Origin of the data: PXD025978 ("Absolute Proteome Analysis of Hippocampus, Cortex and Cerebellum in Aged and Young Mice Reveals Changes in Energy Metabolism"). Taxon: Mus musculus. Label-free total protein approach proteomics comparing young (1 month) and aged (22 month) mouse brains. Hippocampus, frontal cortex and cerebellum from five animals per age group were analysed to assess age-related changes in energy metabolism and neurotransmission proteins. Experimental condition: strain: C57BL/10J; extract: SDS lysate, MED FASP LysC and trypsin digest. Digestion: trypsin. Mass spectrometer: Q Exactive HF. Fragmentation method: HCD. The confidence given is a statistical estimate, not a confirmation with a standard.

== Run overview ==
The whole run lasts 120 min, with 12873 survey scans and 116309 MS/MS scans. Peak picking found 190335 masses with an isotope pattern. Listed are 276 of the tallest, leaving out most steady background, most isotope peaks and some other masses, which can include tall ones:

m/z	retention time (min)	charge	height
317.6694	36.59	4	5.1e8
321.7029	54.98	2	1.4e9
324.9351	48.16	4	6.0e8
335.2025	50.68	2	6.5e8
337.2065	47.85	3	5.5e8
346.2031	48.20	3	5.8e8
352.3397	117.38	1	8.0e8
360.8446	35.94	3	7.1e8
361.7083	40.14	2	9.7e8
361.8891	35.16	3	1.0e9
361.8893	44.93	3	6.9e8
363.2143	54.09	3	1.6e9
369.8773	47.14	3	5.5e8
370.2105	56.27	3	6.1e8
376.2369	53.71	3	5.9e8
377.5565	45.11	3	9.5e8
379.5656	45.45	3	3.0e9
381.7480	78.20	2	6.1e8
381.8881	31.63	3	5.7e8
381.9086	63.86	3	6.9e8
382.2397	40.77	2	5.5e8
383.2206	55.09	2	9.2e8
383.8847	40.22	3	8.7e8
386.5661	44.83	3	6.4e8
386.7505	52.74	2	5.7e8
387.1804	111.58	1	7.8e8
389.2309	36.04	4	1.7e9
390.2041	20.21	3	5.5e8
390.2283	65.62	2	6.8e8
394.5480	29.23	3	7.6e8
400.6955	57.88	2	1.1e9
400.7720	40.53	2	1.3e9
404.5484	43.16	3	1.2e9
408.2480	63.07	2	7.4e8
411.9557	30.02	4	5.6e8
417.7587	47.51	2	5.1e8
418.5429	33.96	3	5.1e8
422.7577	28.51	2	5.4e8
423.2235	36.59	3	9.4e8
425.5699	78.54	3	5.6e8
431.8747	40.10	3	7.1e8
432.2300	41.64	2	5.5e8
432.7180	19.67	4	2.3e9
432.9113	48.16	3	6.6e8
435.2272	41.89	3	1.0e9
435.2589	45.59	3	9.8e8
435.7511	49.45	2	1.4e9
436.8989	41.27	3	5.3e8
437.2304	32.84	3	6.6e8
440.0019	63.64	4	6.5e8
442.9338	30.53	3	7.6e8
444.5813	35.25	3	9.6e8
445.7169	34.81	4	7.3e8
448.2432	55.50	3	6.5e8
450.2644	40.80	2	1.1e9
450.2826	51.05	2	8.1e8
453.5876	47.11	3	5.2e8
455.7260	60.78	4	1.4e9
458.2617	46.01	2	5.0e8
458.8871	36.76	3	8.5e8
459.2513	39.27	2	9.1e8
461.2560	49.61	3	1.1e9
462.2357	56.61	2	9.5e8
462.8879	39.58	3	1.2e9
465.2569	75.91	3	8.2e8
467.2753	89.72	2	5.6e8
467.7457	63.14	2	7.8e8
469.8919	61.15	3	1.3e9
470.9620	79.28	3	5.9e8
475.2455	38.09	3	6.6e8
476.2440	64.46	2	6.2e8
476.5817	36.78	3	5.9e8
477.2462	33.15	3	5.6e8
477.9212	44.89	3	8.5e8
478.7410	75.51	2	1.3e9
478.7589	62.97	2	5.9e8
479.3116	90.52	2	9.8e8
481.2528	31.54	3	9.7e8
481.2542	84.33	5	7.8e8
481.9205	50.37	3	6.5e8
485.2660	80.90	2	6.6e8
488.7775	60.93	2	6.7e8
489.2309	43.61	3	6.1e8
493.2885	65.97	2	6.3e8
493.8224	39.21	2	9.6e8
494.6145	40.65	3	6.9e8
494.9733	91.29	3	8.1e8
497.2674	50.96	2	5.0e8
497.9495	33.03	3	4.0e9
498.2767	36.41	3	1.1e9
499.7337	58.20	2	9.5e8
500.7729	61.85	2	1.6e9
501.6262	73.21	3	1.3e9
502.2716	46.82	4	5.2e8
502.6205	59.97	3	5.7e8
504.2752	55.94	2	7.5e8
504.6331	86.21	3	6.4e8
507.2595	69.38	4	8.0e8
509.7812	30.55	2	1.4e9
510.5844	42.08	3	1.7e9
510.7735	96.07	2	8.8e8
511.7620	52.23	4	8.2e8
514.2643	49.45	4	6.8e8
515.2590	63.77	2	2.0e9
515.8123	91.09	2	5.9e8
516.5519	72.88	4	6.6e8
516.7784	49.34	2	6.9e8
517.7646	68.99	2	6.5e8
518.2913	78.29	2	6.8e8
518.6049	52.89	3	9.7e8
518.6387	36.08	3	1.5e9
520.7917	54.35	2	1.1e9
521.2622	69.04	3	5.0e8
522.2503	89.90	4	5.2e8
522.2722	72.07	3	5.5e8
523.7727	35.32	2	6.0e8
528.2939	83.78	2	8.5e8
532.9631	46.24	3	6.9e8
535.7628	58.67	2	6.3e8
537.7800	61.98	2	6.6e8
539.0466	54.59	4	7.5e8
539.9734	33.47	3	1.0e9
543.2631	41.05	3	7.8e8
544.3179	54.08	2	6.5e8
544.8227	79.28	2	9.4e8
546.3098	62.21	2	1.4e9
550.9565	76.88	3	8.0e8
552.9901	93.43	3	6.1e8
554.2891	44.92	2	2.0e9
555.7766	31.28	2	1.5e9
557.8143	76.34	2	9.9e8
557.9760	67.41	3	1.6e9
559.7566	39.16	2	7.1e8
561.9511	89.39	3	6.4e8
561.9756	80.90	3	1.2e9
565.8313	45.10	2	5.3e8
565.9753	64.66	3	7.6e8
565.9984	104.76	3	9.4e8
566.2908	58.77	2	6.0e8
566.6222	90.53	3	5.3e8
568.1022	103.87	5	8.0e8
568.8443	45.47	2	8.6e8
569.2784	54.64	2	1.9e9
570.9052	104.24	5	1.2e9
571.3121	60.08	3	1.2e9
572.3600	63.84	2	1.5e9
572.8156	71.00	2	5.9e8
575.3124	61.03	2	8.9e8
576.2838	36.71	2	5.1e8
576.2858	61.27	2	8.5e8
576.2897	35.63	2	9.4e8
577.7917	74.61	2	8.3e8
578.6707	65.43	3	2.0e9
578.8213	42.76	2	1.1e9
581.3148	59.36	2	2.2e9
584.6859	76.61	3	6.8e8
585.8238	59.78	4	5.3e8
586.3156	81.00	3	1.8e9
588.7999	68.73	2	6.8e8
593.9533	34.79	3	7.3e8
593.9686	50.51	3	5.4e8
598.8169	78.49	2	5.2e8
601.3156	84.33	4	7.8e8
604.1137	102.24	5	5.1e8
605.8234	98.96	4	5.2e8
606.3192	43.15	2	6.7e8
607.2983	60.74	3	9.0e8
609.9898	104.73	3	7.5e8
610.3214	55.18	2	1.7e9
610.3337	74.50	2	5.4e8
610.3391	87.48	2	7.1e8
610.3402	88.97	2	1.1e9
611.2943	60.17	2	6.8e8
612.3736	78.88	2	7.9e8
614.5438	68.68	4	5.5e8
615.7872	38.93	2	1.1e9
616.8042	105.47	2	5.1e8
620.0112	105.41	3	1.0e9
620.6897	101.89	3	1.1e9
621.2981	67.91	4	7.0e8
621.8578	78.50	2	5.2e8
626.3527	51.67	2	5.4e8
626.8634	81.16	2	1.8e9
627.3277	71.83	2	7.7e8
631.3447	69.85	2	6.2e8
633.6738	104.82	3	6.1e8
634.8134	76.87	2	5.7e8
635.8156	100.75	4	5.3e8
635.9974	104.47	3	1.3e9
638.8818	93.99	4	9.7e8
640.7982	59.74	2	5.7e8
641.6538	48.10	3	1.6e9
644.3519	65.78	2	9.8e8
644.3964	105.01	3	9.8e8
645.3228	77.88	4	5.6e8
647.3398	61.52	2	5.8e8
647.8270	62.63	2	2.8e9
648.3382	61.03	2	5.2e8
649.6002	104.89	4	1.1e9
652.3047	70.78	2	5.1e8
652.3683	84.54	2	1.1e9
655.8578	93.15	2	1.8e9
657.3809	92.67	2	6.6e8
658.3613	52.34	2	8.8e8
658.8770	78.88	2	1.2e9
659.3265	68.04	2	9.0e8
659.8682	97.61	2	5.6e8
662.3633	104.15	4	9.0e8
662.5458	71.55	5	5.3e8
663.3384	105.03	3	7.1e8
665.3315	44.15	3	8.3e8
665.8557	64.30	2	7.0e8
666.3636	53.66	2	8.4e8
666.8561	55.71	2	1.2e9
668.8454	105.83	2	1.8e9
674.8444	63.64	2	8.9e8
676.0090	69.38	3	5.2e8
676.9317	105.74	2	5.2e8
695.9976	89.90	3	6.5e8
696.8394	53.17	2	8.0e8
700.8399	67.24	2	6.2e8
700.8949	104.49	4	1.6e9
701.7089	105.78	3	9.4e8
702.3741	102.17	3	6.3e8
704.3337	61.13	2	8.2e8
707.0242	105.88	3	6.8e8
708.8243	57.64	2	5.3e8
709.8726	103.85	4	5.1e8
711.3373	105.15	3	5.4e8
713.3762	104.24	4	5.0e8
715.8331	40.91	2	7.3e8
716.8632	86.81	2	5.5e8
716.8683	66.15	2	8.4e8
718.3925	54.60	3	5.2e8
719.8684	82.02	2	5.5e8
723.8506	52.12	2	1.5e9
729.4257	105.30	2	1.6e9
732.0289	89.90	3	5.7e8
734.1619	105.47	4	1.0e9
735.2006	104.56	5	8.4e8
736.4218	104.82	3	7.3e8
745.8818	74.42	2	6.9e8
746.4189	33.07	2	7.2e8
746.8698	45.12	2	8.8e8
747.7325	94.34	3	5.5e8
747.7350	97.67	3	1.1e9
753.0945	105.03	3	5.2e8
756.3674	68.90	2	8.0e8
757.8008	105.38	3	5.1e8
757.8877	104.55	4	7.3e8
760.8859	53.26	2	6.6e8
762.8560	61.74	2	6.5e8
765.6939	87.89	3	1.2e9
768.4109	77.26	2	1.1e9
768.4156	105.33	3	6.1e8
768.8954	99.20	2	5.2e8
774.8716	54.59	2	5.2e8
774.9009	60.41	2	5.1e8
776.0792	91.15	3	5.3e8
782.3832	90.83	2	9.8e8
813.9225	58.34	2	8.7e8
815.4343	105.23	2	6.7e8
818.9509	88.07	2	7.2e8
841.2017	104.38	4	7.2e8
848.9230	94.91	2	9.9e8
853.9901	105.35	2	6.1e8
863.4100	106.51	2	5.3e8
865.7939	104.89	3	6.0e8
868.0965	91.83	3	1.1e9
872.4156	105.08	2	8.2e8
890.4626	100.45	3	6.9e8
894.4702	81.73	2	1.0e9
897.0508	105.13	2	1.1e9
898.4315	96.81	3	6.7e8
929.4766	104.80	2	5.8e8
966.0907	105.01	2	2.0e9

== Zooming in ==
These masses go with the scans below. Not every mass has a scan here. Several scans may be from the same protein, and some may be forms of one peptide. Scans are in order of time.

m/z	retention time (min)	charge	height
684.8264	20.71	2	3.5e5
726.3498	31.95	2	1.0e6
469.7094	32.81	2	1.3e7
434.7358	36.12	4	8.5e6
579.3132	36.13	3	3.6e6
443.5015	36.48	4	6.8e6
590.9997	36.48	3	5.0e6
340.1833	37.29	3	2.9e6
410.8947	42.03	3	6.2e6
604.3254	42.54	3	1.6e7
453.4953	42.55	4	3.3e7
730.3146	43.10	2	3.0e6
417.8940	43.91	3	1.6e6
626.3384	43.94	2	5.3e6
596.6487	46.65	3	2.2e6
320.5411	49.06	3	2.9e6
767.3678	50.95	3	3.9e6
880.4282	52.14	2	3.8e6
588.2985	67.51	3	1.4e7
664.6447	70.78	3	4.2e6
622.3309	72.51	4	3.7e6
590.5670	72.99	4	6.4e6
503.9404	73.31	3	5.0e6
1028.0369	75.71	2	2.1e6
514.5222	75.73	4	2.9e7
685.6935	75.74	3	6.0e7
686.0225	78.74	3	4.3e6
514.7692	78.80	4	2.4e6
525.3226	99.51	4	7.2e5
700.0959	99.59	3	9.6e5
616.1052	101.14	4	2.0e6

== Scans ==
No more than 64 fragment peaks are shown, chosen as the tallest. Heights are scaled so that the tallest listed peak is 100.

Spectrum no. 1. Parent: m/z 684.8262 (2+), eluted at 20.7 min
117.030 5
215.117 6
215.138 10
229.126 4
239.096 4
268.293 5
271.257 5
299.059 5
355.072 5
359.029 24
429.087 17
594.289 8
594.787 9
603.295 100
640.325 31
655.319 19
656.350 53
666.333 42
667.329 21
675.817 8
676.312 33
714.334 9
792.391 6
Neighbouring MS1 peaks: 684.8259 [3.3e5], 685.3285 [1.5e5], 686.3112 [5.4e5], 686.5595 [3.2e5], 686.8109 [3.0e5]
Rank 1: no reliable match

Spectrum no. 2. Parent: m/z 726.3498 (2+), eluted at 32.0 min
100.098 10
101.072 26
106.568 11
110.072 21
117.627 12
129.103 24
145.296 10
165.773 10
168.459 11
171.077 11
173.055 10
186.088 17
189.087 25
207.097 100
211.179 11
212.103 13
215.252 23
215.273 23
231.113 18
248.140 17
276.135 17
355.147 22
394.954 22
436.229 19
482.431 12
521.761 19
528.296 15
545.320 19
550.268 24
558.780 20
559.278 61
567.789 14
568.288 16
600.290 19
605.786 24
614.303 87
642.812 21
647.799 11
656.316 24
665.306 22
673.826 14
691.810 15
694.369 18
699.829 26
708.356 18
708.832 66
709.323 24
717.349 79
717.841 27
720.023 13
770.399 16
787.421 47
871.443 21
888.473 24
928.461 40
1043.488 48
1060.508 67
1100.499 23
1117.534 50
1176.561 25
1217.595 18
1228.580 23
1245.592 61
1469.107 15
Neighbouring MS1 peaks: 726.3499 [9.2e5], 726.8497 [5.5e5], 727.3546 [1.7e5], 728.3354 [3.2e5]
Rank 1: QFLRQNTGDGQTS
Probability correct: 99%
From: Golgi apparatus membrane protein TVP23 homolog B (Tvp23b, Q9D8T4)
Assigned peaks: {"207.097": "y2", "614.303": "b11-H2O++", "717.349": "prec-H2O++", "1060.508": "b9", "559.278": "b10++", "1245.592": "b11", "1117.534": "b10", "1043.488": "b9-NH3", "787.421": "b6", "928.461": "b8-NH3", "717.841": "prec-NH3++", "101.072": "a1", "1176.561": "y11", "189.087": "y2-H2O", "550.268": "b10-H2O++", "888.473": "b7", "1100.499": "b10-NH3", "1228.580": "b11-NH3", "665.306": "b12-NH3++", "871.443": "b7-NH3", "545.320": "b4", "436.229": "b7-NH3++", "521.761": "b9-H2O++", "1217.595": "a11", "186.088": "internal GQ", "248.140": "a2", "276.135": "b2", "770.399": "b6-NH3", "528.296": "b4-NH3", "673.826": "b12++", "173.055": "internal GD"}

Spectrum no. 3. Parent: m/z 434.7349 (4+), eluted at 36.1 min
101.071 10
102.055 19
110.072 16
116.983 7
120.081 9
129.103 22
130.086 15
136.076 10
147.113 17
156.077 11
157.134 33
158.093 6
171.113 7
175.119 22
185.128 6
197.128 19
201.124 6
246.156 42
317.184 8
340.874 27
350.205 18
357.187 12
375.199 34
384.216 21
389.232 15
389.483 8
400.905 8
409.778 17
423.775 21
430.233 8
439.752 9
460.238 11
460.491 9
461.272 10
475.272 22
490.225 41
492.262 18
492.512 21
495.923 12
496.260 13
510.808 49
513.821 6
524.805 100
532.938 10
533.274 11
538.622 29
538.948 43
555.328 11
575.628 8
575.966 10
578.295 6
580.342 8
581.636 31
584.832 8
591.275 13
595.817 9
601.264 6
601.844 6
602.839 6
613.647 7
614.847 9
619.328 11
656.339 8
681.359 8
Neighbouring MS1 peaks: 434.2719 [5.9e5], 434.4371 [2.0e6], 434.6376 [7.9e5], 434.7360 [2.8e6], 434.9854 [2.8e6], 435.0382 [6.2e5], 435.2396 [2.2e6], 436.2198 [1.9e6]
Rank 1: SDLRHLRAVPTDEAR
Probability correct: 99%
From: Ras-related protein Rab-11B (Rab11b, P46638) (or a close relative)
Assigned peaks: {"524.805": "b9++", "246.156": "y2", "490.225": "y4", "375.199": "y3", "175.119": "y1", "475.272": "b8++", "102.055": "Imm-E", "350.205": "b9+++", "110.072": "Imm-H", "591.275": "y5", "357.187": "y3-H2O", "439.752": "b7++", "614.847": "b11-H2O++", "430.233": "prec-H2O++++", "317.184": "b8+++", "158.093": "y1-NH3"}

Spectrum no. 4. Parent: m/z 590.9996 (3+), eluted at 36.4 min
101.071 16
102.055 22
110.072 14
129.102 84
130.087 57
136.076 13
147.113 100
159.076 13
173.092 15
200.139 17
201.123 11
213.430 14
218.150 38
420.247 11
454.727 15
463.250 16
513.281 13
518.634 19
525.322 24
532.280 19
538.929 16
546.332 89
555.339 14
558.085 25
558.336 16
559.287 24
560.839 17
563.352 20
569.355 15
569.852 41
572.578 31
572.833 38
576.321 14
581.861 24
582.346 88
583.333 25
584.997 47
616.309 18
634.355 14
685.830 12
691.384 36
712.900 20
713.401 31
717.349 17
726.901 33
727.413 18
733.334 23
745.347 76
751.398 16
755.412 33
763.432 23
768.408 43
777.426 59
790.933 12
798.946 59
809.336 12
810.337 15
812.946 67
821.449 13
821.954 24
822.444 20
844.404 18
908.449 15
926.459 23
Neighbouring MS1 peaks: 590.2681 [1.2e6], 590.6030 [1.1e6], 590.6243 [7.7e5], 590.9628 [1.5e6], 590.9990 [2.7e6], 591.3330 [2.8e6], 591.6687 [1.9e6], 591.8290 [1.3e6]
Rank 1: LRNEVTVLRGENATAK
Probability correct: 99%
From: CAP-Gly domain-containing linker protein 1 (Clip1, Q922J3)
Assigned peaks: {"147.113": "y1", "129.102": "y1-H2O", "812.946": "b15++", "777.426": "b14++", "130.087": "y1-NH3", "584.997": "prec-H2O+++", "768.408": "b14-H2O++", "218.150": "y2", "691.384": "b12++", "726.901": "b13++", "713.401": "b6", "102.055": "Imm-E", "200.139": "y2-H2O", "560.839": "b10-H2O++", "751.398": "y14++", "634.355": "b11++", "513.281": "b4", "201.123": "y2-NH3"}

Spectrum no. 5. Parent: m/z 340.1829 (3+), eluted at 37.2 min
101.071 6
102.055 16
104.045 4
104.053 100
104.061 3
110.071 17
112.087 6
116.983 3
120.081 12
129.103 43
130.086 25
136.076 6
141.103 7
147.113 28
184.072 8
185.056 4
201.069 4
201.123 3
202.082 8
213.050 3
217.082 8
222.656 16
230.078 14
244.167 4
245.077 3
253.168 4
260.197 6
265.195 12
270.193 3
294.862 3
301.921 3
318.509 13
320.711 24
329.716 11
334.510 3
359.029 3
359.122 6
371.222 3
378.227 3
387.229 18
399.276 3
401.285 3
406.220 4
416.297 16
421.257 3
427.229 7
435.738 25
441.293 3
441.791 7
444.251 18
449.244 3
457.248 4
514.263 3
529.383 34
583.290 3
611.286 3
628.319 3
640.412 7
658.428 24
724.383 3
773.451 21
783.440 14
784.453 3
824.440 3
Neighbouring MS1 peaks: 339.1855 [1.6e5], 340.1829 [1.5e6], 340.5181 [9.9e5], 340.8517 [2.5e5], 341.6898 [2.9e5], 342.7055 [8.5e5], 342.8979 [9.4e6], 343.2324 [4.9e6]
Rank 1: MNDELRLK
Probability correct: 99%
From: CAP-Gly domain-containing linker protein 1 (Clip1, Q922J3)
Assigned peaks: {"104.053": "Imm-M", "129.103": "y1-H2O", "529.383": "y4", "147.113": "y1", "435.738": "y7-NH3++", "130.086": "y1-NH3", "320.711": "y5-H2O++", "658.428": "y5", "773.451": "y6", "444.251": "y7++", "387.229": "y6++", "102.055": "Imm-E", "416.297": "y3", "230.078": "internal ND", "265.195": "y4++", "329.716": "y5++", "217.082": "internal DE-CO", "202.082": "internal ND-CO", "640.412": "y5-H2O", "112.087": "Imm-R-NH3", "260.197": "y2", "359.122": "internal NDE", "378.227": "y6-H2O++", "514.263": "internal DELR", "334.510": "prec-NH3+++", "245.077": "internal DE", "270.193": "internal LR"}

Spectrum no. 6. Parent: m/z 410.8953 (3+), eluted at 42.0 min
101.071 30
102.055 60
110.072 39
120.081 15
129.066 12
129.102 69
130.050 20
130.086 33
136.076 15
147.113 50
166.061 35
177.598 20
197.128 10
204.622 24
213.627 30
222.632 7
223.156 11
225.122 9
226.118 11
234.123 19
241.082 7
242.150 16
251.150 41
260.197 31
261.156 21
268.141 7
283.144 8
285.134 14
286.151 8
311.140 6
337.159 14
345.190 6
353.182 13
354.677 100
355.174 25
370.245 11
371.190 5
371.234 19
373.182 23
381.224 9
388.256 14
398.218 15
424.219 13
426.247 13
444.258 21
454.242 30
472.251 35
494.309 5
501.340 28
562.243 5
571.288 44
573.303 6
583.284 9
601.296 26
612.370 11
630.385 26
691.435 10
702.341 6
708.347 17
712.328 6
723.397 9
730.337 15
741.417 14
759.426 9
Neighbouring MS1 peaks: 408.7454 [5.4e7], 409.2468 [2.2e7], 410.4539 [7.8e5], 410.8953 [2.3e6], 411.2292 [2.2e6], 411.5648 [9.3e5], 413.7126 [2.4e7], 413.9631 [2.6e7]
Rank 1: ERSVEELQLK
Probability correct: 99%
From: CAP-Gly domain-containing linker protein 1 (Clip1, Q922J3)
Assigned peaks: {"129.102": "y1-H2O", "102.055": "a1", "147.113": "y1", "472.251": "b4", "130.086": "y1-NH3", "260.197": "y2", "101.071": "Imm-Q", "454.242": "b4-H2O", "501.340": "y4", "630.385": "y5", "601.296": "b5", "355.174": "b3-H2O", "373.182": "b3", "444.258": "a4", "730.337": "b6", "388.256": "y3", "741.417": "y6-H2O", "353.182": "internal ELQ-H2O", "370.245": "y3-H2O", "612.370": "y5-H2O", "583.284": "b5-H2O", "759.426": "y6", "286.151": "b2", "268.141": "b2-H2O", "573.303": "a5", "702.341": "a6", "345.190": "a3", "712.328": "b6-H2O", "371.190": "internal ELQ"}

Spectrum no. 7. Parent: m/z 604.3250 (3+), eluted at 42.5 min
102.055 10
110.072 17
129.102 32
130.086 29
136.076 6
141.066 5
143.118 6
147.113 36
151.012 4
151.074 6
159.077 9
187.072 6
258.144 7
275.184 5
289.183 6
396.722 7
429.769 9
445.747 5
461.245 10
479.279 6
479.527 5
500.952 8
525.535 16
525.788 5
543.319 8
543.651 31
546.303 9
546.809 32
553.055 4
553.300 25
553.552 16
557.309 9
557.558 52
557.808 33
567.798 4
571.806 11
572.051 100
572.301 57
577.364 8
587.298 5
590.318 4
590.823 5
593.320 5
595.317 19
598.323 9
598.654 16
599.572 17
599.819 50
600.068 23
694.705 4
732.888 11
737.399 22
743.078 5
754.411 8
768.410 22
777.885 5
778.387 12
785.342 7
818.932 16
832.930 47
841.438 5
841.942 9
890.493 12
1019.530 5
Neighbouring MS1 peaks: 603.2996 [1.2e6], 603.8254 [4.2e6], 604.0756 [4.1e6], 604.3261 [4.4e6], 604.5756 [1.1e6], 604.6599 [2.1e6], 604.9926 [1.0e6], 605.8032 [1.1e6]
Rank 1: HLRAVPTDEARAFAEK
Probability correct: 90%
From: Ras-related protein Rab-11B (Rab11b, P46638) (or a close relative)
Assigned peaks: {"832.930": "b15++", "147.113": "y1", "129.102": "y1-H2O", "130.086": "y1-NH3", "768.410": "b14++", "110.072": "Imm-H", "598.654": "prec-NH3+++", "890.493": "b8", "732.888": "b13++", "461.245": "y8++", "102.055": "Imm-E", "598.323": "prec-H2O+++", "577.364": "b5", "258.144": "y2-H2O", "396.722": "y7++", "289.183": "b5++", "1019.530": "b9", "445.747": "b8++"}

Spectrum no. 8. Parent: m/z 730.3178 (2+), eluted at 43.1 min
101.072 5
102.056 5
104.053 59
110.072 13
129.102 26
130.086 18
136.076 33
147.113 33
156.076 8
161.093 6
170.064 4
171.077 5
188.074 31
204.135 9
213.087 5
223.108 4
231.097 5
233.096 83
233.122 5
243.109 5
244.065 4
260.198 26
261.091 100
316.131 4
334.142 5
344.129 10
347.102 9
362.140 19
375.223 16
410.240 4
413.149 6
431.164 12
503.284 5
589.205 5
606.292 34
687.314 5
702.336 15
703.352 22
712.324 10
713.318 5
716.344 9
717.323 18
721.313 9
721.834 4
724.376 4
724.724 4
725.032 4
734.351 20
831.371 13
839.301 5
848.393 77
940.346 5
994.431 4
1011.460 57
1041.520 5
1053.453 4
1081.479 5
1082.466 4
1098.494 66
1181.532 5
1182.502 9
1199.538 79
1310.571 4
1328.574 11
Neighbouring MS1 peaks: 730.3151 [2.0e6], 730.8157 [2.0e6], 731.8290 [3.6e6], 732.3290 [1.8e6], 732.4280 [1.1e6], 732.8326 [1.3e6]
Rank 1: METSYNQCQDLK
Probability correct: 99%
From: CAP-Gly domain-containing linker protein 1 (Clip1, Q922J3)
Assigned peaks: {"261.091": "b2", "233.096": "a2", "1199.538": "y10", "848.393": "y7", "1098.494": "y9", "104.053": "Imm-M", "1011.460": "y8", "606.292": "y5", "147.113": "y1", "136.076": "Imm-Y", "260.198": "y2", "129.102": "y1-H2O", "734.351": "y6", "362.140": "b3", "130.086": "y1-NH3", "717.323": "y6-NH3", "375.223": "y3", "831.371": "y7-NH3", "431.164": "b4-H2O", "1328.574": "y11", "344.129": "b3-H2O", "716.344": "y6-H2O", "347.102": "internal CQD", "1182.502": "y10-NH3", "721.313": "prec-H2O++", "334.142": "a3", "243.109": "internal NQ", "102.056": "Imm-E", "503.284": "y4", "213.087": "internal ET-H2O", "101.072": "Imm-Q", "1181.532": "y10-H2O", "231.097": "internal ET", "1310.571": "y11-H2O", "994.431": "y8-NH3"}

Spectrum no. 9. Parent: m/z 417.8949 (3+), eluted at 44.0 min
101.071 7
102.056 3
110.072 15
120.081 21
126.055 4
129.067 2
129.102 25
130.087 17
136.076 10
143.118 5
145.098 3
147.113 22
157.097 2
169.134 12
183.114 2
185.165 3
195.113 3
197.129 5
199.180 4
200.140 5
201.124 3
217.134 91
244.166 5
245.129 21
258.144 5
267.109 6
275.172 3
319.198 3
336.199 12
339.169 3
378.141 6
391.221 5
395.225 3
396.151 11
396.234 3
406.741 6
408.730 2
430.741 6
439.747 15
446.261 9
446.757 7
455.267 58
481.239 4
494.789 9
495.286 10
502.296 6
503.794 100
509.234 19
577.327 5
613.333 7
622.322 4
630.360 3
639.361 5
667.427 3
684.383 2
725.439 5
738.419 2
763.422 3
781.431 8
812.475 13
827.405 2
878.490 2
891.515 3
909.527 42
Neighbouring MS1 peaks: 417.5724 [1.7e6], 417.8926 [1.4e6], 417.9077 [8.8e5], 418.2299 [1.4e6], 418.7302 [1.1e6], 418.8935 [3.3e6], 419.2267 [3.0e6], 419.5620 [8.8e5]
Rank 1: HEEILQNLQK
Probability correct: 99%
From: CAP-Gly domain-containing linker protein 1 (Clip1, Q922J3)
Assigned peaks: {"129.102": "y1-H2O", "147.113": "y1", "509.234": "b4", "130.087": "y1-NH3", "110.072": "Imm-H", "396.151": "b3", "101.071": "Imm-Q", "613.333": "y5-NH3", "267.109": "b2", "378.141": "b3-H2O", "502.296": "y4", "258.144": "y2-NH3", "481.239": "a4", "622.322": "b5", "630.360": "y5", "102.056": "Imm-E", "275.172": "y2"}

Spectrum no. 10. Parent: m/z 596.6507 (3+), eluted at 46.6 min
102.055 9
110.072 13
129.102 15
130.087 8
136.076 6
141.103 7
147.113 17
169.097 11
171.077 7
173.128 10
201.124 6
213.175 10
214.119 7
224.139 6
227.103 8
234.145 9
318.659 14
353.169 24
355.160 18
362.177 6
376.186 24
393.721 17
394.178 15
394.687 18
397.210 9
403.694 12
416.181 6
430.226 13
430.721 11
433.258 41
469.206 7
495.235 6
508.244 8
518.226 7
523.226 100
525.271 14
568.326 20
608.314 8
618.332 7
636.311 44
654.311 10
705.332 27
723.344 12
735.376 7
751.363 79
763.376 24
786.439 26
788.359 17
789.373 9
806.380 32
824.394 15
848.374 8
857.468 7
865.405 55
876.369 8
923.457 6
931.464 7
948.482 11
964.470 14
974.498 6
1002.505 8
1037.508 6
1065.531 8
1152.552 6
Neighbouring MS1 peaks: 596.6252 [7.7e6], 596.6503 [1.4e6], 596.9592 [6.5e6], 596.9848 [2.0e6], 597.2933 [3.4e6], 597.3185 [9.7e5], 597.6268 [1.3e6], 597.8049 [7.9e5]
Rank 1: RPPPEGEPAAPASGVLDK
Probability correct: 90%
From: Anoctamin-8 (Ano8, Q6PB70)
Assigned peaks: {"786.439": "y8", "763.376": "b7", "393.721": "y8++", "147.113": "y1", "129.102": "y1-H2O", "430.721": "b8++", "102.055": "Imm-E", "1002.505": "b10", "130.087": "y1-NH3", "735.376": "a7", "931.464": "b9", "857.468": "y9"}
Likely also present: HGAGAEISTVNPEQYSK [z=3] - y2 234.145, y3 397.210, b6 523.226, y4 525.271, b7 636.311, y5 654.311, b8 723.344, y6 751.363, b9 824.394, y7 865.405, b10 923.457, y8 964.470, b11 1037.508, y10 1152.552

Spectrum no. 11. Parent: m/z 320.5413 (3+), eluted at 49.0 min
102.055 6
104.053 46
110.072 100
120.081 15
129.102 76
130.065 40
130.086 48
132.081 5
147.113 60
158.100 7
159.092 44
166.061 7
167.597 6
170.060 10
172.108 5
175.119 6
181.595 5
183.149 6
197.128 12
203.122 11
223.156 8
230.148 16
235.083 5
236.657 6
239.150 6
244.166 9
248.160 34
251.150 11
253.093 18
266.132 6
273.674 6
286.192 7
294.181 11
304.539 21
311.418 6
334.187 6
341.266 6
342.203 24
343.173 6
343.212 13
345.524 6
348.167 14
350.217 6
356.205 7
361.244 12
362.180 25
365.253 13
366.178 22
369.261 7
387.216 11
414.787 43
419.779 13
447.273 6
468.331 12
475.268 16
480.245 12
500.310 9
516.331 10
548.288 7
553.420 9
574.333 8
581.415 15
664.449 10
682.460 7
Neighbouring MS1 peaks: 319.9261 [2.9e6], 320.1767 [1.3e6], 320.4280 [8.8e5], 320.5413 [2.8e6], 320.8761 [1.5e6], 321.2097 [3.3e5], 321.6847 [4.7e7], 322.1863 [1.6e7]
Rank 1: MVRIVLTK
Probability correct: 99%
From: NudC domain-containing protein 2 (Nudcd2, Q9CQ48)
Assigned peaks: {"129.102": "y1-H2O", "147.113": "y1", "130.086": "y1-NH3", "104.053": "Imm-M", "414.787": "y7++", "248.160": "y2", "230.148": "y2-H2O", "365.253": "y6++", "361.244": "y3", "468.331": "internal VRIV", "387.216": "b3", "203.122": "a2", "369.261": "internal VRI"}

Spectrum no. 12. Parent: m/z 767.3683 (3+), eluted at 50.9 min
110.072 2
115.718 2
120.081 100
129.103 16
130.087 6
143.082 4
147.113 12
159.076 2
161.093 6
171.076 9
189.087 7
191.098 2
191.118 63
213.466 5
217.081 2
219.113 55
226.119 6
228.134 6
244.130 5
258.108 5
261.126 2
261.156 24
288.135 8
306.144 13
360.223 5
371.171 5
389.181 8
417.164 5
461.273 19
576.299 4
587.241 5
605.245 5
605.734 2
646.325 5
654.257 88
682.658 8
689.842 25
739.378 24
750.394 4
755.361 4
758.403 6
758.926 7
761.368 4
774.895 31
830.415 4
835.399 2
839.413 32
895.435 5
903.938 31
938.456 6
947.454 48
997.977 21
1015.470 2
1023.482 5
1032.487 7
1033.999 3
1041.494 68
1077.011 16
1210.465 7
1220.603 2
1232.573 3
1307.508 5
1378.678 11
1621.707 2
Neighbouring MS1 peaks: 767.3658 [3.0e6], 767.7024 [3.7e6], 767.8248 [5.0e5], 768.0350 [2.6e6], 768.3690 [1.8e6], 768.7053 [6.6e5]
Rank 1: FASTSEEAVSAQTRMQDTVNK
Probability correct: 99%
From: CAP-Gly domain-containing linker protein 1 (Clip1, Q922J3)
Assigned peaks: {"120.081": "Imm-F", "1041.494": "y19++", "191.118": "a2", "219.113": "b2", "947.454": "y17++", "839.413": "y15++", "774.895": "y14++", "903.938": "y16++", "689.842": "y12++", "739.378": "y13++", "261.156": "y2", "997.977": "y18++", "461.273": "y4", "1077.011": "y20++", "129.103": "y1-H2O", "306.144": "b3", "147.113": "y1", "1378.678": "y12", "171.076": "internal ST-H2O", "389.181": "b4-H2O", "288.135": "b3-H2O", "189.087": "internal ST", "1032.487": "y19-H2O++", "938.456": "y17-H2O++", "161.093": "internal ST-CO", "130.087": "y1-NH3", "244.130": "y2-NH3", "646.325": "y11++", "417.164": "internal SEEA", "360.223": "y3", "761.368": "prec-H2O+++", "830.415": "y15-H2O++", "576.299": "y5", "217.081": "internal SE", "159.076": "internal AS", "835.399": "y7", "1220.603": "y10"}

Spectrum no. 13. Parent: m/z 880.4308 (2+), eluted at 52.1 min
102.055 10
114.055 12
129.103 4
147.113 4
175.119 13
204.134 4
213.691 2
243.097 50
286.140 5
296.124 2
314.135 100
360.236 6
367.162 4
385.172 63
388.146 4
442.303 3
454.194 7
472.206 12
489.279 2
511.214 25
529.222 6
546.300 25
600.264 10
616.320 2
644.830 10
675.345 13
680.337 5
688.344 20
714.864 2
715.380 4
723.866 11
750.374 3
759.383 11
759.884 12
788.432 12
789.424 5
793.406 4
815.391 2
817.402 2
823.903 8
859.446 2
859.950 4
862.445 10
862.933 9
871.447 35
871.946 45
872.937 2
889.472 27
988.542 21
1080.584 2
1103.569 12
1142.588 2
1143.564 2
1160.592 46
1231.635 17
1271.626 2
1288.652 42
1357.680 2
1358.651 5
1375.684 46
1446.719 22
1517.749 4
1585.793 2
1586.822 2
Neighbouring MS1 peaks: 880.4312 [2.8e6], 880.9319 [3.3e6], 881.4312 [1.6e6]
Rank 1: (+42.01)-AEAASGAGDVTLEGERGK
Probability correct: 99%
From: Anoctamin-8 (Ano8, Q6PB70)
Assigned peaks: {"314.135": "b3", "385.172": "b4", "243.097": "b2", "1160.592": "y11", "1375.684": "y14", "1288.652": "y13", "889.472": "y8", "546.300": "y5", "511.214": "b6-H2O", "1446.719": "y15", "988.542": "y9", "688.344": "y14++", "1231.635": "y12", "675.345": "y6", "1103.569": "y10", "788.432": "y7", "114.055": "b1", "472.206": "b5", "759.884": "y16++ iso1", "759.383": "y16++", "723.866": "y15++", "102.055": "Imm-E", "644.830": "y13++", "600.264": "b7", "823.903": "y17++", "454.194": "b5-H2O", "360.236": "y3", "529.222": "b6", "286.140": "a3", "1358.651": "y14-NH3", "1517.749": "y16", "147.113": "y1", "367.162": "b4-H2O", "204.134": "y2", "129.103": "y1-H2O", "750.374": "y16-H2O++", "296.124": "b3-H2O", "714.864": "y15-H2O++", "1143.564": "y11-NH3", "1142.588": "y11-H2O", "616.320": "y12++", "1357.680": "y14-H2O", "815.391": "y17-NH3++", "1271.626": "y13-NH3", "489.279": "y4"}

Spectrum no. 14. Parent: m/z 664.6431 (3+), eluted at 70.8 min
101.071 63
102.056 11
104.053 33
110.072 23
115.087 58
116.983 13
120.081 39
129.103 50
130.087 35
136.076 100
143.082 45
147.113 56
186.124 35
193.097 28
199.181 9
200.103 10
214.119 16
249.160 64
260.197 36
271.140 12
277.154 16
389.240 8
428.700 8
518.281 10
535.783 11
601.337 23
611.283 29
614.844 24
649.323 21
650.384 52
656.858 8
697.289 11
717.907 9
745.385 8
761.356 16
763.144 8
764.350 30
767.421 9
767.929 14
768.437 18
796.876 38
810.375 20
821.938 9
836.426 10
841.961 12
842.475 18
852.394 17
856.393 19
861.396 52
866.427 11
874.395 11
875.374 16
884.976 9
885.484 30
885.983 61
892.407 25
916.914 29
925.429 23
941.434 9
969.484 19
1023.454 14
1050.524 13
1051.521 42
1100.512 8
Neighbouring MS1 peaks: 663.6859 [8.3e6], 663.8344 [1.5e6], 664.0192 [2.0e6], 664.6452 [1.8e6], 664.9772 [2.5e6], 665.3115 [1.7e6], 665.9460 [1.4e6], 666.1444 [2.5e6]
Rank 1: AAQEANRDLMQDMEELK
Probability correct: 99%
From: CAP-Gly domain-containing linker protein 1 (Clip1, Q922J3)
Assigned peaks: {"101.071": "Imm-Q", "115.087": "a2", "147.113": "y1", "861.396": "y14++", "129.103": "y1-H2O", "143.082": "b2", "796.876": "y13++", "260.197": "y2", "130.087": "y1-NH3", "104.053": "Imm-M", "764.350": "y6", "916.914": "y15-NH3++", "892.407": "y7", "925.429": "y15++", "649.323": "y5", "856.393": "b8", "969.484": "b9", "852.394": "y14-H2O++", "761.356": "y12++", "875.374": "y7-NH3", "1023.454": "y8", "271.140": "b3", "102.056": "Imm-E", "874.395": "y7-H2O", "200.103": "internal AQ", "518.281": "y4", "389.240": "y3", "428.700": "b8++", "1100.512": "b10"}

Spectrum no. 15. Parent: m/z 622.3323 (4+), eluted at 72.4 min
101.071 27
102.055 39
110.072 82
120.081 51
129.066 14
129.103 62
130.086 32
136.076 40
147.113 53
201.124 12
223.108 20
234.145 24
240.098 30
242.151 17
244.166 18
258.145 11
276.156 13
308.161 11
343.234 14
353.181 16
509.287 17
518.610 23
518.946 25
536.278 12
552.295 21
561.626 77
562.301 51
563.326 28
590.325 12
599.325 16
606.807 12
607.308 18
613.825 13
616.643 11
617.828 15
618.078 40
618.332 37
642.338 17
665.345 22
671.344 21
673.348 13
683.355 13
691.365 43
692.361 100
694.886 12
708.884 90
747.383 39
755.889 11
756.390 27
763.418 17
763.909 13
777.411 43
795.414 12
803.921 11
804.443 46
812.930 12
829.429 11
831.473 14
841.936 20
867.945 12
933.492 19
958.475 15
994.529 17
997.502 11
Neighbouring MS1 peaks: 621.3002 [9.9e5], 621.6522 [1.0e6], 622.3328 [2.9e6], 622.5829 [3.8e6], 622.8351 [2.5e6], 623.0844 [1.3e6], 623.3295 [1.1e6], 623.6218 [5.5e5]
Rank 1: TQIERLRLDYQHEIESLQSK
Probability correct: 90%
From: CAP-Gly domain-containing linker protein 1 (Clip1, Q922J3)
Assigned peaks: {"708.884": "b11++", "110.072": "Imm-H", "561.626": "b13+++", "129.103": "y1-H2O", "147.113": "y1", "804.443": "y7", "691.365": "y6", "777.411": "b12++", "136.076": "Imm-Y", "618.078": "prec-NH3++++", "102.055": "Imm-E", "618.332": "prec-NH3++++ iso1", "130.086": "y1-NH3", "563.326": "b9++", "101.071": "Imm-Q", "518.946": "b12+++ iso1", "234.145": "y2", "518.610": "b12+++", "671.344": "b16+++", "841.936": "b13++", "933.492": "y8", "642.338": "b15+++", "242.151": "internal QI", "599.325": "b14+++", "617.828": "prec-H2O++++", "673.348": "y6-H2O", "201.124": "internal SL", "997.502": "b16-H2O++"}

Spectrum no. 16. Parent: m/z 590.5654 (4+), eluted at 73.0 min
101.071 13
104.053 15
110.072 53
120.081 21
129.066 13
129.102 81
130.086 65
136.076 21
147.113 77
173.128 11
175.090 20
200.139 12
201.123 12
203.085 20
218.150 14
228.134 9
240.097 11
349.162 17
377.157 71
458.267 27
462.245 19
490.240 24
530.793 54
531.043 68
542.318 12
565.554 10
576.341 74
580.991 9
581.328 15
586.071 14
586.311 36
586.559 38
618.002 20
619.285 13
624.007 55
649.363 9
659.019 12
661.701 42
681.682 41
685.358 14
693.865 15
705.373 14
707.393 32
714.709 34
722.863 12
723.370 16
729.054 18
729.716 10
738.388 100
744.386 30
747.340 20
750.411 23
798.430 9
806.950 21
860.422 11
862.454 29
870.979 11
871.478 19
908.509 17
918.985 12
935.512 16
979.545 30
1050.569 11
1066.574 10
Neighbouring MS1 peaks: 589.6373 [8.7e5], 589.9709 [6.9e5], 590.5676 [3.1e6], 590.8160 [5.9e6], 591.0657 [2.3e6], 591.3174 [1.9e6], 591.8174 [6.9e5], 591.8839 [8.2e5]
Rank 1: (-17.03)-QQHIEQLLAERDLERAEVAK
Probability correct: 99%
From: CAP-Gly domain-containing linker protein 1 (Clip1, Q922J3) (or a close relative)
Assigned peaks: {"738.388": "b19+++", "129.102": "y1-H2O", "147.113": "y1", "377.157": "b3", "531.043": "y18++++ iso1", "130.086": "y1-NH3", "624.007": "y16+++", "530.793": "y18++++", "110.072": "Imm-H", "661.701": "y17+++", "681.682": "b17+++", "586.559": "prec-NH3++++ iso1", "586.311": "prec-NH3++++", "714.709": "b18+++", "707.393": "y18+++", "458.267": "y8++", "490.240": "b4", "750.411": "y13++", "806.950": "y14++", "747.340": "b6", "871.478": "y15++ iso1", "462.245": "a4", "349.162": "a3", "935.512": "y16++", "723.370": "b12++ iso1", "693.865": "y12++", "581.328": "y15+++ iso1", "218.150": "y2", "685.358": "y12-NH3++", "586.071": "prec-H2O++++", "619.285": "b5", "101.071": "Imm-Q", "722.863": "b12++", "201.123": "y2-NH3", "200.139": "y2-H2O", "860.422": "b7", "870.979": "y15++", "240.097": "b2", "580.991": "y15+++", "798.430": "y14-NH3++"}

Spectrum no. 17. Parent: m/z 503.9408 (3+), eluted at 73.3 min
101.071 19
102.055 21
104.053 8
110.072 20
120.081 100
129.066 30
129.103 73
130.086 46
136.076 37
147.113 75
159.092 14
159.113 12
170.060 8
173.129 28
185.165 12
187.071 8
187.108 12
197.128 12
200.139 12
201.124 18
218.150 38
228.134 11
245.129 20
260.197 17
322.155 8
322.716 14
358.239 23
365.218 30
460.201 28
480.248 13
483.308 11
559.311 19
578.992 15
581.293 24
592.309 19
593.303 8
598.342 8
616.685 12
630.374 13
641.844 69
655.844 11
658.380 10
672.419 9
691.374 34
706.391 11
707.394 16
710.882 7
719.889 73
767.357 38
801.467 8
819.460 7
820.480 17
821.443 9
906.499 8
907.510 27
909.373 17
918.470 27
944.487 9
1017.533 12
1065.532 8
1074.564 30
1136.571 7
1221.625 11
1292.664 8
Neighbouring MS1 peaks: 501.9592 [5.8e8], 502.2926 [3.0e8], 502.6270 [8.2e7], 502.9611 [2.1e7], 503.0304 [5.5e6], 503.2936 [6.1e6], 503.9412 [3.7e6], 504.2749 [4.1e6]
Rank 1: AGVVRFLGETDFAK
Probability correct: 99%
From: CAP-Gly domain-containing linker protein 1 (Clip1, Q922J3)
Assigned peaks: {"120.081": "Imm-F", "147.113": "y1", "719.889": "y13++", "129.103": "y1-H2O", "641.844": "y11++", "130.086": "y1-NH3", "218.150": "y2", "767.357": "y7", "691.374": "y12++", "129.066": "b2", "365.218": "y3", "581.293": "y5", "102.055": "Imm-E", "101.071": "a2", "592.309": "y10++", "201.124": "y2-NH3", "630.374": "b6", "480.248": "y4", "200.139": "a3", "228.134": "b3", "483.308": "b5", "187.071": "internal GE", "1292.664": "b12", "710.882": "y13-H2O++"}

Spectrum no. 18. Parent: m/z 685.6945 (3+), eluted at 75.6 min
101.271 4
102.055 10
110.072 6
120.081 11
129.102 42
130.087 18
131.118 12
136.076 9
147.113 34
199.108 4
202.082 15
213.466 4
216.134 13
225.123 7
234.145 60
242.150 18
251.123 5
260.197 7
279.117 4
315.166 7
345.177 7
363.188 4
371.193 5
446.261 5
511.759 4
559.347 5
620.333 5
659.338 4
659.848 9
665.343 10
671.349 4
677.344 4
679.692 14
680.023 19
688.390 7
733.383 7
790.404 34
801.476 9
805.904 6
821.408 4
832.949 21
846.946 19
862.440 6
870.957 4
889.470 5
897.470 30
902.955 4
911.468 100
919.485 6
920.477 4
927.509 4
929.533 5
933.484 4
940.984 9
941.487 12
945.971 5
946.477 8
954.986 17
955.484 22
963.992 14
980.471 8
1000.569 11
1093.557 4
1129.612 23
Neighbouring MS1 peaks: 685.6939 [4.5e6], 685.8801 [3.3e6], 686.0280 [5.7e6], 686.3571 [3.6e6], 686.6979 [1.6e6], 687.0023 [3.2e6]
Rank 1: SNLLSRFTRNEFNLESK
Probability correct: 99%
From: Ras-related protein Rab-11B (Rab11b, P46638) (or a close relative)
Assigned peaks: {"911.468": "b15++", "234.145": "y2", "129.102": "y1-H2O", "147.113": "y1", "790.404": "b13++", "955.484": "b16++ iso1", "846.946": "b14++", "680.023": "prec-NH3+++", "130.087": "y1-NH3", "954.986": "b16++", "202.082": "b2", "679.692": "prec-H2O+++", "216.134": "y2-H2O", "120.081": "Imm-F", "102.055": "Imm-E", "659.848": "b11++", "980.471": "y8", "946.477": "b16-NH3++", "733.383": "b12++", "315.166": "b3", "345.177": "y3-H2O", "862.440": "y14-NH3++", "805.904": "y13-NH3++", "945.971": "b16-H2O++", "870.957": "y14++", "927.509": "y15++", "902.955": "b15-NH3++", "363.188": "y3"}

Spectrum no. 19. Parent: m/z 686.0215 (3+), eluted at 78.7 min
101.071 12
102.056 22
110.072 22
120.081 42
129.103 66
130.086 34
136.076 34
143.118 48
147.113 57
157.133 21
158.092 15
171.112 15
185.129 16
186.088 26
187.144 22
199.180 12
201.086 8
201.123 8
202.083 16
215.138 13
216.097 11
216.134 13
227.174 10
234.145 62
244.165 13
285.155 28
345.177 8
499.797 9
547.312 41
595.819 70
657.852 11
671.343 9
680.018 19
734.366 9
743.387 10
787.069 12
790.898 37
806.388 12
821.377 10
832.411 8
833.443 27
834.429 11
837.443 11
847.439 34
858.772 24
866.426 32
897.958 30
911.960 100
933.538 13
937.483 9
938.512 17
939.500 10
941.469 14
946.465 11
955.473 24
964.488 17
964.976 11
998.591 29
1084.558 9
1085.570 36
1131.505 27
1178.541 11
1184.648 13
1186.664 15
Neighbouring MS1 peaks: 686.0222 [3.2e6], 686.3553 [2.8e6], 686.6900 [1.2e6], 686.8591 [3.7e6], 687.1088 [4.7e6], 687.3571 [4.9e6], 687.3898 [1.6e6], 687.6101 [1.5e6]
Compared with scan 18, the neutral mass is about 0.98 Da heavier. Recurring here: that scan's b2, y1 and y2. Moved by the same mass, divided by the ion's charge: that scan's b13++ to 790.898, b14++ to 847.439, b15++ to 911.960, b16++ to 955.473.
Rank 1: SNLLSRFTRN(+0.98)EFNLESK
Probability correct: 85%
From: Ras-related protein Rab-11B (Rab11b, P46638) (or a close relative)
Assigned peaks: {"911.960": "b15++", "595.819": "b10++", "129.103": "y1-H2O", "234.145": "y2", "147.113": "y1", "120.081": "Imm-F", "790.898": "b13++", "130.086": "y1-NH3", "847.439": "b14++", "866.426": "y7", "955.473": "b16++", "102.056": "Imm-E", "680.018": "prec-H2O+++", "202.083": "b2", "216.134": "y2-H2O", "806.388": "y13-NH3++", "946.465": "b16-H2O++", "345.177": "y3-H2O"}

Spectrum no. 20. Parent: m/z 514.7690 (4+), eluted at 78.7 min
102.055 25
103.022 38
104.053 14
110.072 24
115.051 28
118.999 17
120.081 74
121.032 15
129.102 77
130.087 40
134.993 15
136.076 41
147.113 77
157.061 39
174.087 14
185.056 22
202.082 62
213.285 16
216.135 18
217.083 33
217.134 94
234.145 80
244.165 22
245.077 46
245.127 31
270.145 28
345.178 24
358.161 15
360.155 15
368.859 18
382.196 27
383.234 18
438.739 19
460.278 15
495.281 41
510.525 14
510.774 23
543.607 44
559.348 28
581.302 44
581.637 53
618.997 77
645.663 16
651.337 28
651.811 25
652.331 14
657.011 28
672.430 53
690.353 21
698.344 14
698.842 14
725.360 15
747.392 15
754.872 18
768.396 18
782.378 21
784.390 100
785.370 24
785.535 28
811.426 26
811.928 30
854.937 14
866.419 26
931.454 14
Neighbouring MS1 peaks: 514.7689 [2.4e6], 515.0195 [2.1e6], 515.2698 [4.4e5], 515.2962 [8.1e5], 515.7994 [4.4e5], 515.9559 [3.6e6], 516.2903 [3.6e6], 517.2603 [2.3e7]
Rank 1: SNLLSRFTRN(+0.98)EFNLESK
Probability correct: 45%
Could also be: SNLLSRFTRNEFN(+0.98)LESK (30%)
The peaks do not settle the modification site.
From: Ras-related protein Rab-11B (Rab11b, P46638) (or a close relative), if the peptide is right
Assigned peaks (best match): {"234.145": "y2", "618.997": "y15+++", "147.113": "y1", "129.102": "y1-H2O", "120.081": "Imm-F", "202.082": "b2", "581.637": "y14+++ iso1", "543.607": "y13+++", "581.302": "y14+++", "130.087": "y1-NH3", "651.337": "b11-H2O++", "657.011": "y16+++", "866.419": "y7", "102.055": "Imm-E", "345.178": "y3-H2O", "185.056": "b2-NH3", "782.378": "b13-NH3++", "216.135": "y2-H2O", "725.360": "b12-NH3++", "174.087": "a2"}

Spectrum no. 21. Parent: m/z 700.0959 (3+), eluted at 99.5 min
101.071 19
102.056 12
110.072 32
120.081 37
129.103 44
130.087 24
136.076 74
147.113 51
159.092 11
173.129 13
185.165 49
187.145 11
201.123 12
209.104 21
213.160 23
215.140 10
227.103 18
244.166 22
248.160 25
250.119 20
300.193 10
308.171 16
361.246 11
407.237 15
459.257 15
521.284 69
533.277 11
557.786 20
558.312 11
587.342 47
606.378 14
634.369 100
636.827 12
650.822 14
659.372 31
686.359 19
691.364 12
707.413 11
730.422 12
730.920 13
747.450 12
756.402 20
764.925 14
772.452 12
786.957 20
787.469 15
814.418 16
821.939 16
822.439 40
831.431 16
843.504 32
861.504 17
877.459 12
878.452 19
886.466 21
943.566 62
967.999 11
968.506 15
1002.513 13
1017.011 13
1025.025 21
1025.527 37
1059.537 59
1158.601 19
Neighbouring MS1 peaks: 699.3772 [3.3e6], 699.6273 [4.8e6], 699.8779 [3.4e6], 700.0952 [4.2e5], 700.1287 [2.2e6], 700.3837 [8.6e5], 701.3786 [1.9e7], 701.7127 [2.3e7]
Rank 1: VLSILISRKPEQIVDFLK
Probability correct: 90%
From: Serine/threonine-protein phosphatase 6 regulatory subunit 3 (Ppp6r3, Q922D4)
Assigned peaks: {"943.566": "y16++", "147.113": "y1", "185.165": "a2", "129.103": "y1-H2O", "120.081": "Imm-F", "843.504": "y14++", "130.087": "y1-NH3", "213.160": "b2", "786.957": "y13++", "101.071": "Imm-Q", "730.920": "y12++ iso1", "102.056": "Imm-E", "730.422": "y12++", "300.193": "b3"}
Likely also present: HAVVNLINYQDDAELATRAIPELTK [z=4] - b2 209.104, y2 248.160, b3 308.171, y3 361.246, b5 521.284, y5 587.342, b6 634.369, b7 747.450

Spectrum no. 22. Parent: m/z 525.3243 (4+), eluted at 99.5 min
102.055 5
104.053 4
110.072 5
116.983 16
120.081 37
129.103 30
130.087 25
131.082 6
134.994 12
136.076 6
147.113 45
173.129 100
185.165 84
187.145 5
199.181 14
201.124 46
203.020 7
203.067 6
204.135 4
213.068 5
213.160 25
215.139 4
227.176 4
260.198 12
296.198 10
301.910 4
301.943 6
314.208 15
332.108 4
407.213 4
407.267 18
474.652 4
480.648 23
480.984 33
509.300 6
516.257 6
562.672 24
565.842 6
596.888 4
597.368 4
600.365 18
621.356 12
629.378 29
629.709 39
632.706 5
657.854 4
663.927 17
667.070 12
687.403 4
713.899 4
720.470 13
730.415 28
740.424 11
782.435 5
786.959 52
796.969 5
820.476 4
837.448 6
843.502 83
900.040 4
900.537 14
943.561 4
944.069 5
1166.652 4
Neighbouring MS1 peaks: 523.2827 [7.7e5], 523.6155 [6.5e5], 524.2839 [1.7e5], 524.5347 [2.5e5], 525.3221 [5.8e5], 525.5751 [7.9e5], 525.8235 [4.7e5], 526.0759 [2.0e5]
The same neutral mass as scan 21, in a different charge state and at about the same time. Shared peaks include scan 21's b2, y1, y12++, y13++, y14++ and y16++.
Rank 1: VLSILISRKPEQIVDFLK
Probability correct: 99%
From: Serine/threonine-protein phosphatase 6 regulatory subunit 3 (Ppp6r3, Q922D4)
Assigned peaks: {"173.129": "internal LS-CO", "185.165": "a2", "843.502": "y14++", "786.959": "y13++", "201.124": "internal LS", "147.113": "y1", "629.709": "y16+++ iso1", "120.081": "Imm-F", "129.103": "y1-H2O", "629.378": "y16+++", "730.415": "y12++", "213.160": "b2", "130.087": "y1-NH3", "562.672": "y14+++", "600.365": "y15+++", "407.267": "y3", "314.208": "internal LSI", "199.181": "internal IL-CO", "667.070": "y17+++", "260.198": "y2", "621.356": "y5", "296.198": "internal LSI-H2O", "102.055": "Imm-E", "944.069": "y16++ iso1", "204.135": "y3++", "900.040": "y15++", "227.176": "internal IL", "943.561": "y16++"}

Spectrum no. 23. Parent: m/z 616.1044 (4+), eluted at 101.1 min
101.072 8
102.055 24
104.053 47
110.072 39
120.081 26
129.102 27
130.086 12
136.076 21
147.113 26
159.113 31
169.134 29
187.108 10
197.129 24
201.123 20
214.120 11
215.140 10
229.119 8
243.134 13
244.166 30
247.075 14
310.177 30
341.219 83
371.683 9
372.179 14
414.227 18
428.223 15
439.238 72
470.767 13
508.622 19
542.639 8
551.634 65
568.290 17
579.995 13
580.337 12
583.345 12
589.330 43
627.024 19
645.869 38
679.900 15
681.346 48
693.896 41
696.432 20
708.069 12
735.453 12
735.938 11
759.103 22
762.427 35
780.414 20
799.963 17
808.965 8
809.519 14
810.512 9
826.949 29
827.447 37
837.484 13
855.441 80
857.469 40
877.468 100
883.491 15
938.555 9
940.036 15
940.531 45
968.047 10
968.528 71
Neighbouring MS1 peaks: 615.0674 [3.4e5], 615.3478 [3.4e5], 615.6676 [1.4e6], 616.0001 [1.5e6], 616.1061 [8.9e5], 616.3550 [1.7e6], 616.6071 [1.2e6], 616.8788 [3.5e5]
Rank 1: SVLEAIRGRLGSFHELLLEPPK
Probability correct: 90%
From: Serine/threonine-protein phosphatase 6 regulatory subunit 3 (Ppp6r3, Q922D4)
Assigned peaks: {"341.219": "y3", "551.634": "b15+++", "589.330": "b16+++", "693.896": "b13++", "110.072": "Imm-H", "827.447": "b15++ iso1", "762.427": "b14++", "159.113": "a2", "244.166": "y2", "826.949": "b15++", "129.102": "y1-H2O", "147.113": "y1", "120.081": "Imm-F", "102.055": "Imm-E", "759.103": "y20+++", "696.432": "y6", "508.622": "b14+++", "627.024": "b17+++", "883.491": "b16++", "940.036": "b17++", "809.519": "y7", "583.345": "y5", "130.086": "y1-NH3", "187.108": "b2", "938.555": "y8"}
Likely also present: MDELRPLIPVLEEYK [z=3] - b2 247.075, y2 310.177, y5 681.346, y6 780.414, b7 855.441, y7 877.468, b8 968.528

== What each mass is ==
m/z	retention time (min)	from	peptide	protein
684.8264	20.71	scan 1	unassigned	-
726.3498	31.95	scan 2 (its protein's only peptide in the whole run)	QFLRQNTGDGQTS	Tvp23b (rests on one peptide)
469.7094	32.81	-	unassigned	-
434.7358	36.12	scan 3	SDLRHLRAVPTDEAR	Rab11b (or a close relative)
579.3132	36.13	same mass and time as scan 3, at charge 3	SDLRHLRAVPTDEAR	Rab11b (or a close relative)
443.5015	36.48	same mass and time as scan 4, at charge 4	LRNEVTVLRGENATAK	Clip1
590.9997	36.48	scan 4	LRNEVTVLRGENATAK	Clip1
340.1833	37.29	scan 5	MNDELRLK	Clip1
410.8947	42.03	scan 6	ERSVEELQLK	Clip1
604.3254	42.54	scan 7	HLRAVPTDEARAFAEK	Rab11b (or a close relative)
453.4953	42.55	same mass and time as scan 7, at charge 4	HLRAVPTDEARAFAEK	Rab11b (or a close relative)
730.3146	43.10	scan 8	METSYNQCQDLK	Clip1
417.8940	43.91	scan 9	HEEILQNLQK	Clip1
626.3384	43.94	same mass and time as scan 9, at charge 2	HEEILQNLQK	Clip1
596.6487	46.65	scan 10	RPPPEGEPAAPASGVLDK	Ano8
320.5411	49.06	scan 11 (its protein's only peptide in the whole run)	MVRIVLTK	Nudcd2 (rests on one peptide)
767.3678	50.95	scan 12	FASTSEEAVSAQTRMQDTVNK	Clip1
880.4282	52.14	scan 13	(+42.01)-AEAASGAGDVTLEGERGK	Ano8
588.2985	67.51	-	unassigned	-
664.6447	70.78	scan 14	AAQEANRDLMQDMEELK	Clip1
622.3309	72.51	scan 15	TQIERLRLDYQHEIESLQSK	Clip1
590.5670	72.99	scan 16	(-17.03)-QQHIEQLLAERDLERAEVAK	Clip1 (or a close relative)
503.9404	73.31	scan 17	AGVVRFLGETDFAK	Clip1
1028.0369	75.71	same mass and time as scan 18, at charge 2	SNLLSRFTRNEFNLESK	Rab11b (or a close relative)
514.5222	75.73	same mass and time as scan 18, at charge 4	SNLLSRFTRNEFNLESK	Rab11b (or a close relative)
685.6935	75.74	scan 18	SNLLSRFTRNEFNLESK	Rab11b (or a close relative)
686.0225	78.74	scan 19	SNLLSRFTRN(+0.98)EFNLESK	Rab11b (or a close relative)
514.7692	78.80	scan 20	SNLLSRFTRN(+0.98)EFNLESK (only a guess)	Rab11b (or a close relative), if the peptide is right
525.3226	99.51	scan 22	VLSILISRKPEQIVDFLK	Ppp6r3
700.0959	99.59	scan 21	VLSILISRKPEQIVDFLK	Ppp6r3
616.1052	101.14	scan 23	SVLEAIRGRLGSFHELLLEPPK	Ppp6r3

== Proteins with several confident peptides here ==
- Scans 3, 7, 18 and 19: 3 peptides of Ras-related protein Rab-11B (Rab11b, P46638). These scans cover residues 25-41 and 126-145 of its 218 residues. Each could also come from a close relative. Scan 20 may belong here too.
- Scans 4, 5, 6, 8, 9, 12, 14, 15, 16 and 17: 10 peptides of CAP-Gly domain-containing linker protein 1 (Clip1, Q922J3). These scans cover residues 224-237, 360-379, 614-633, 813-833, 900-917, 968-979, 993-1002, 1013-1029 and 1205-1220 of its 1391 residues. 1 of the peptides could also come from a close relative.
- Scans 10 and 13: 2 peptides of Anoctamin-8 (Ano8, Q6PB70). These scans cover residues 2-37 of its 1060 residues.
- Scans 21, 22 and 23: 2 peptides of Serine/threonine-protein phosphatase 6 regulatory subunit 3 (Ppp6r3, Q922D4). These scans cover residues 127-144 and 304-325 of its 844 residues.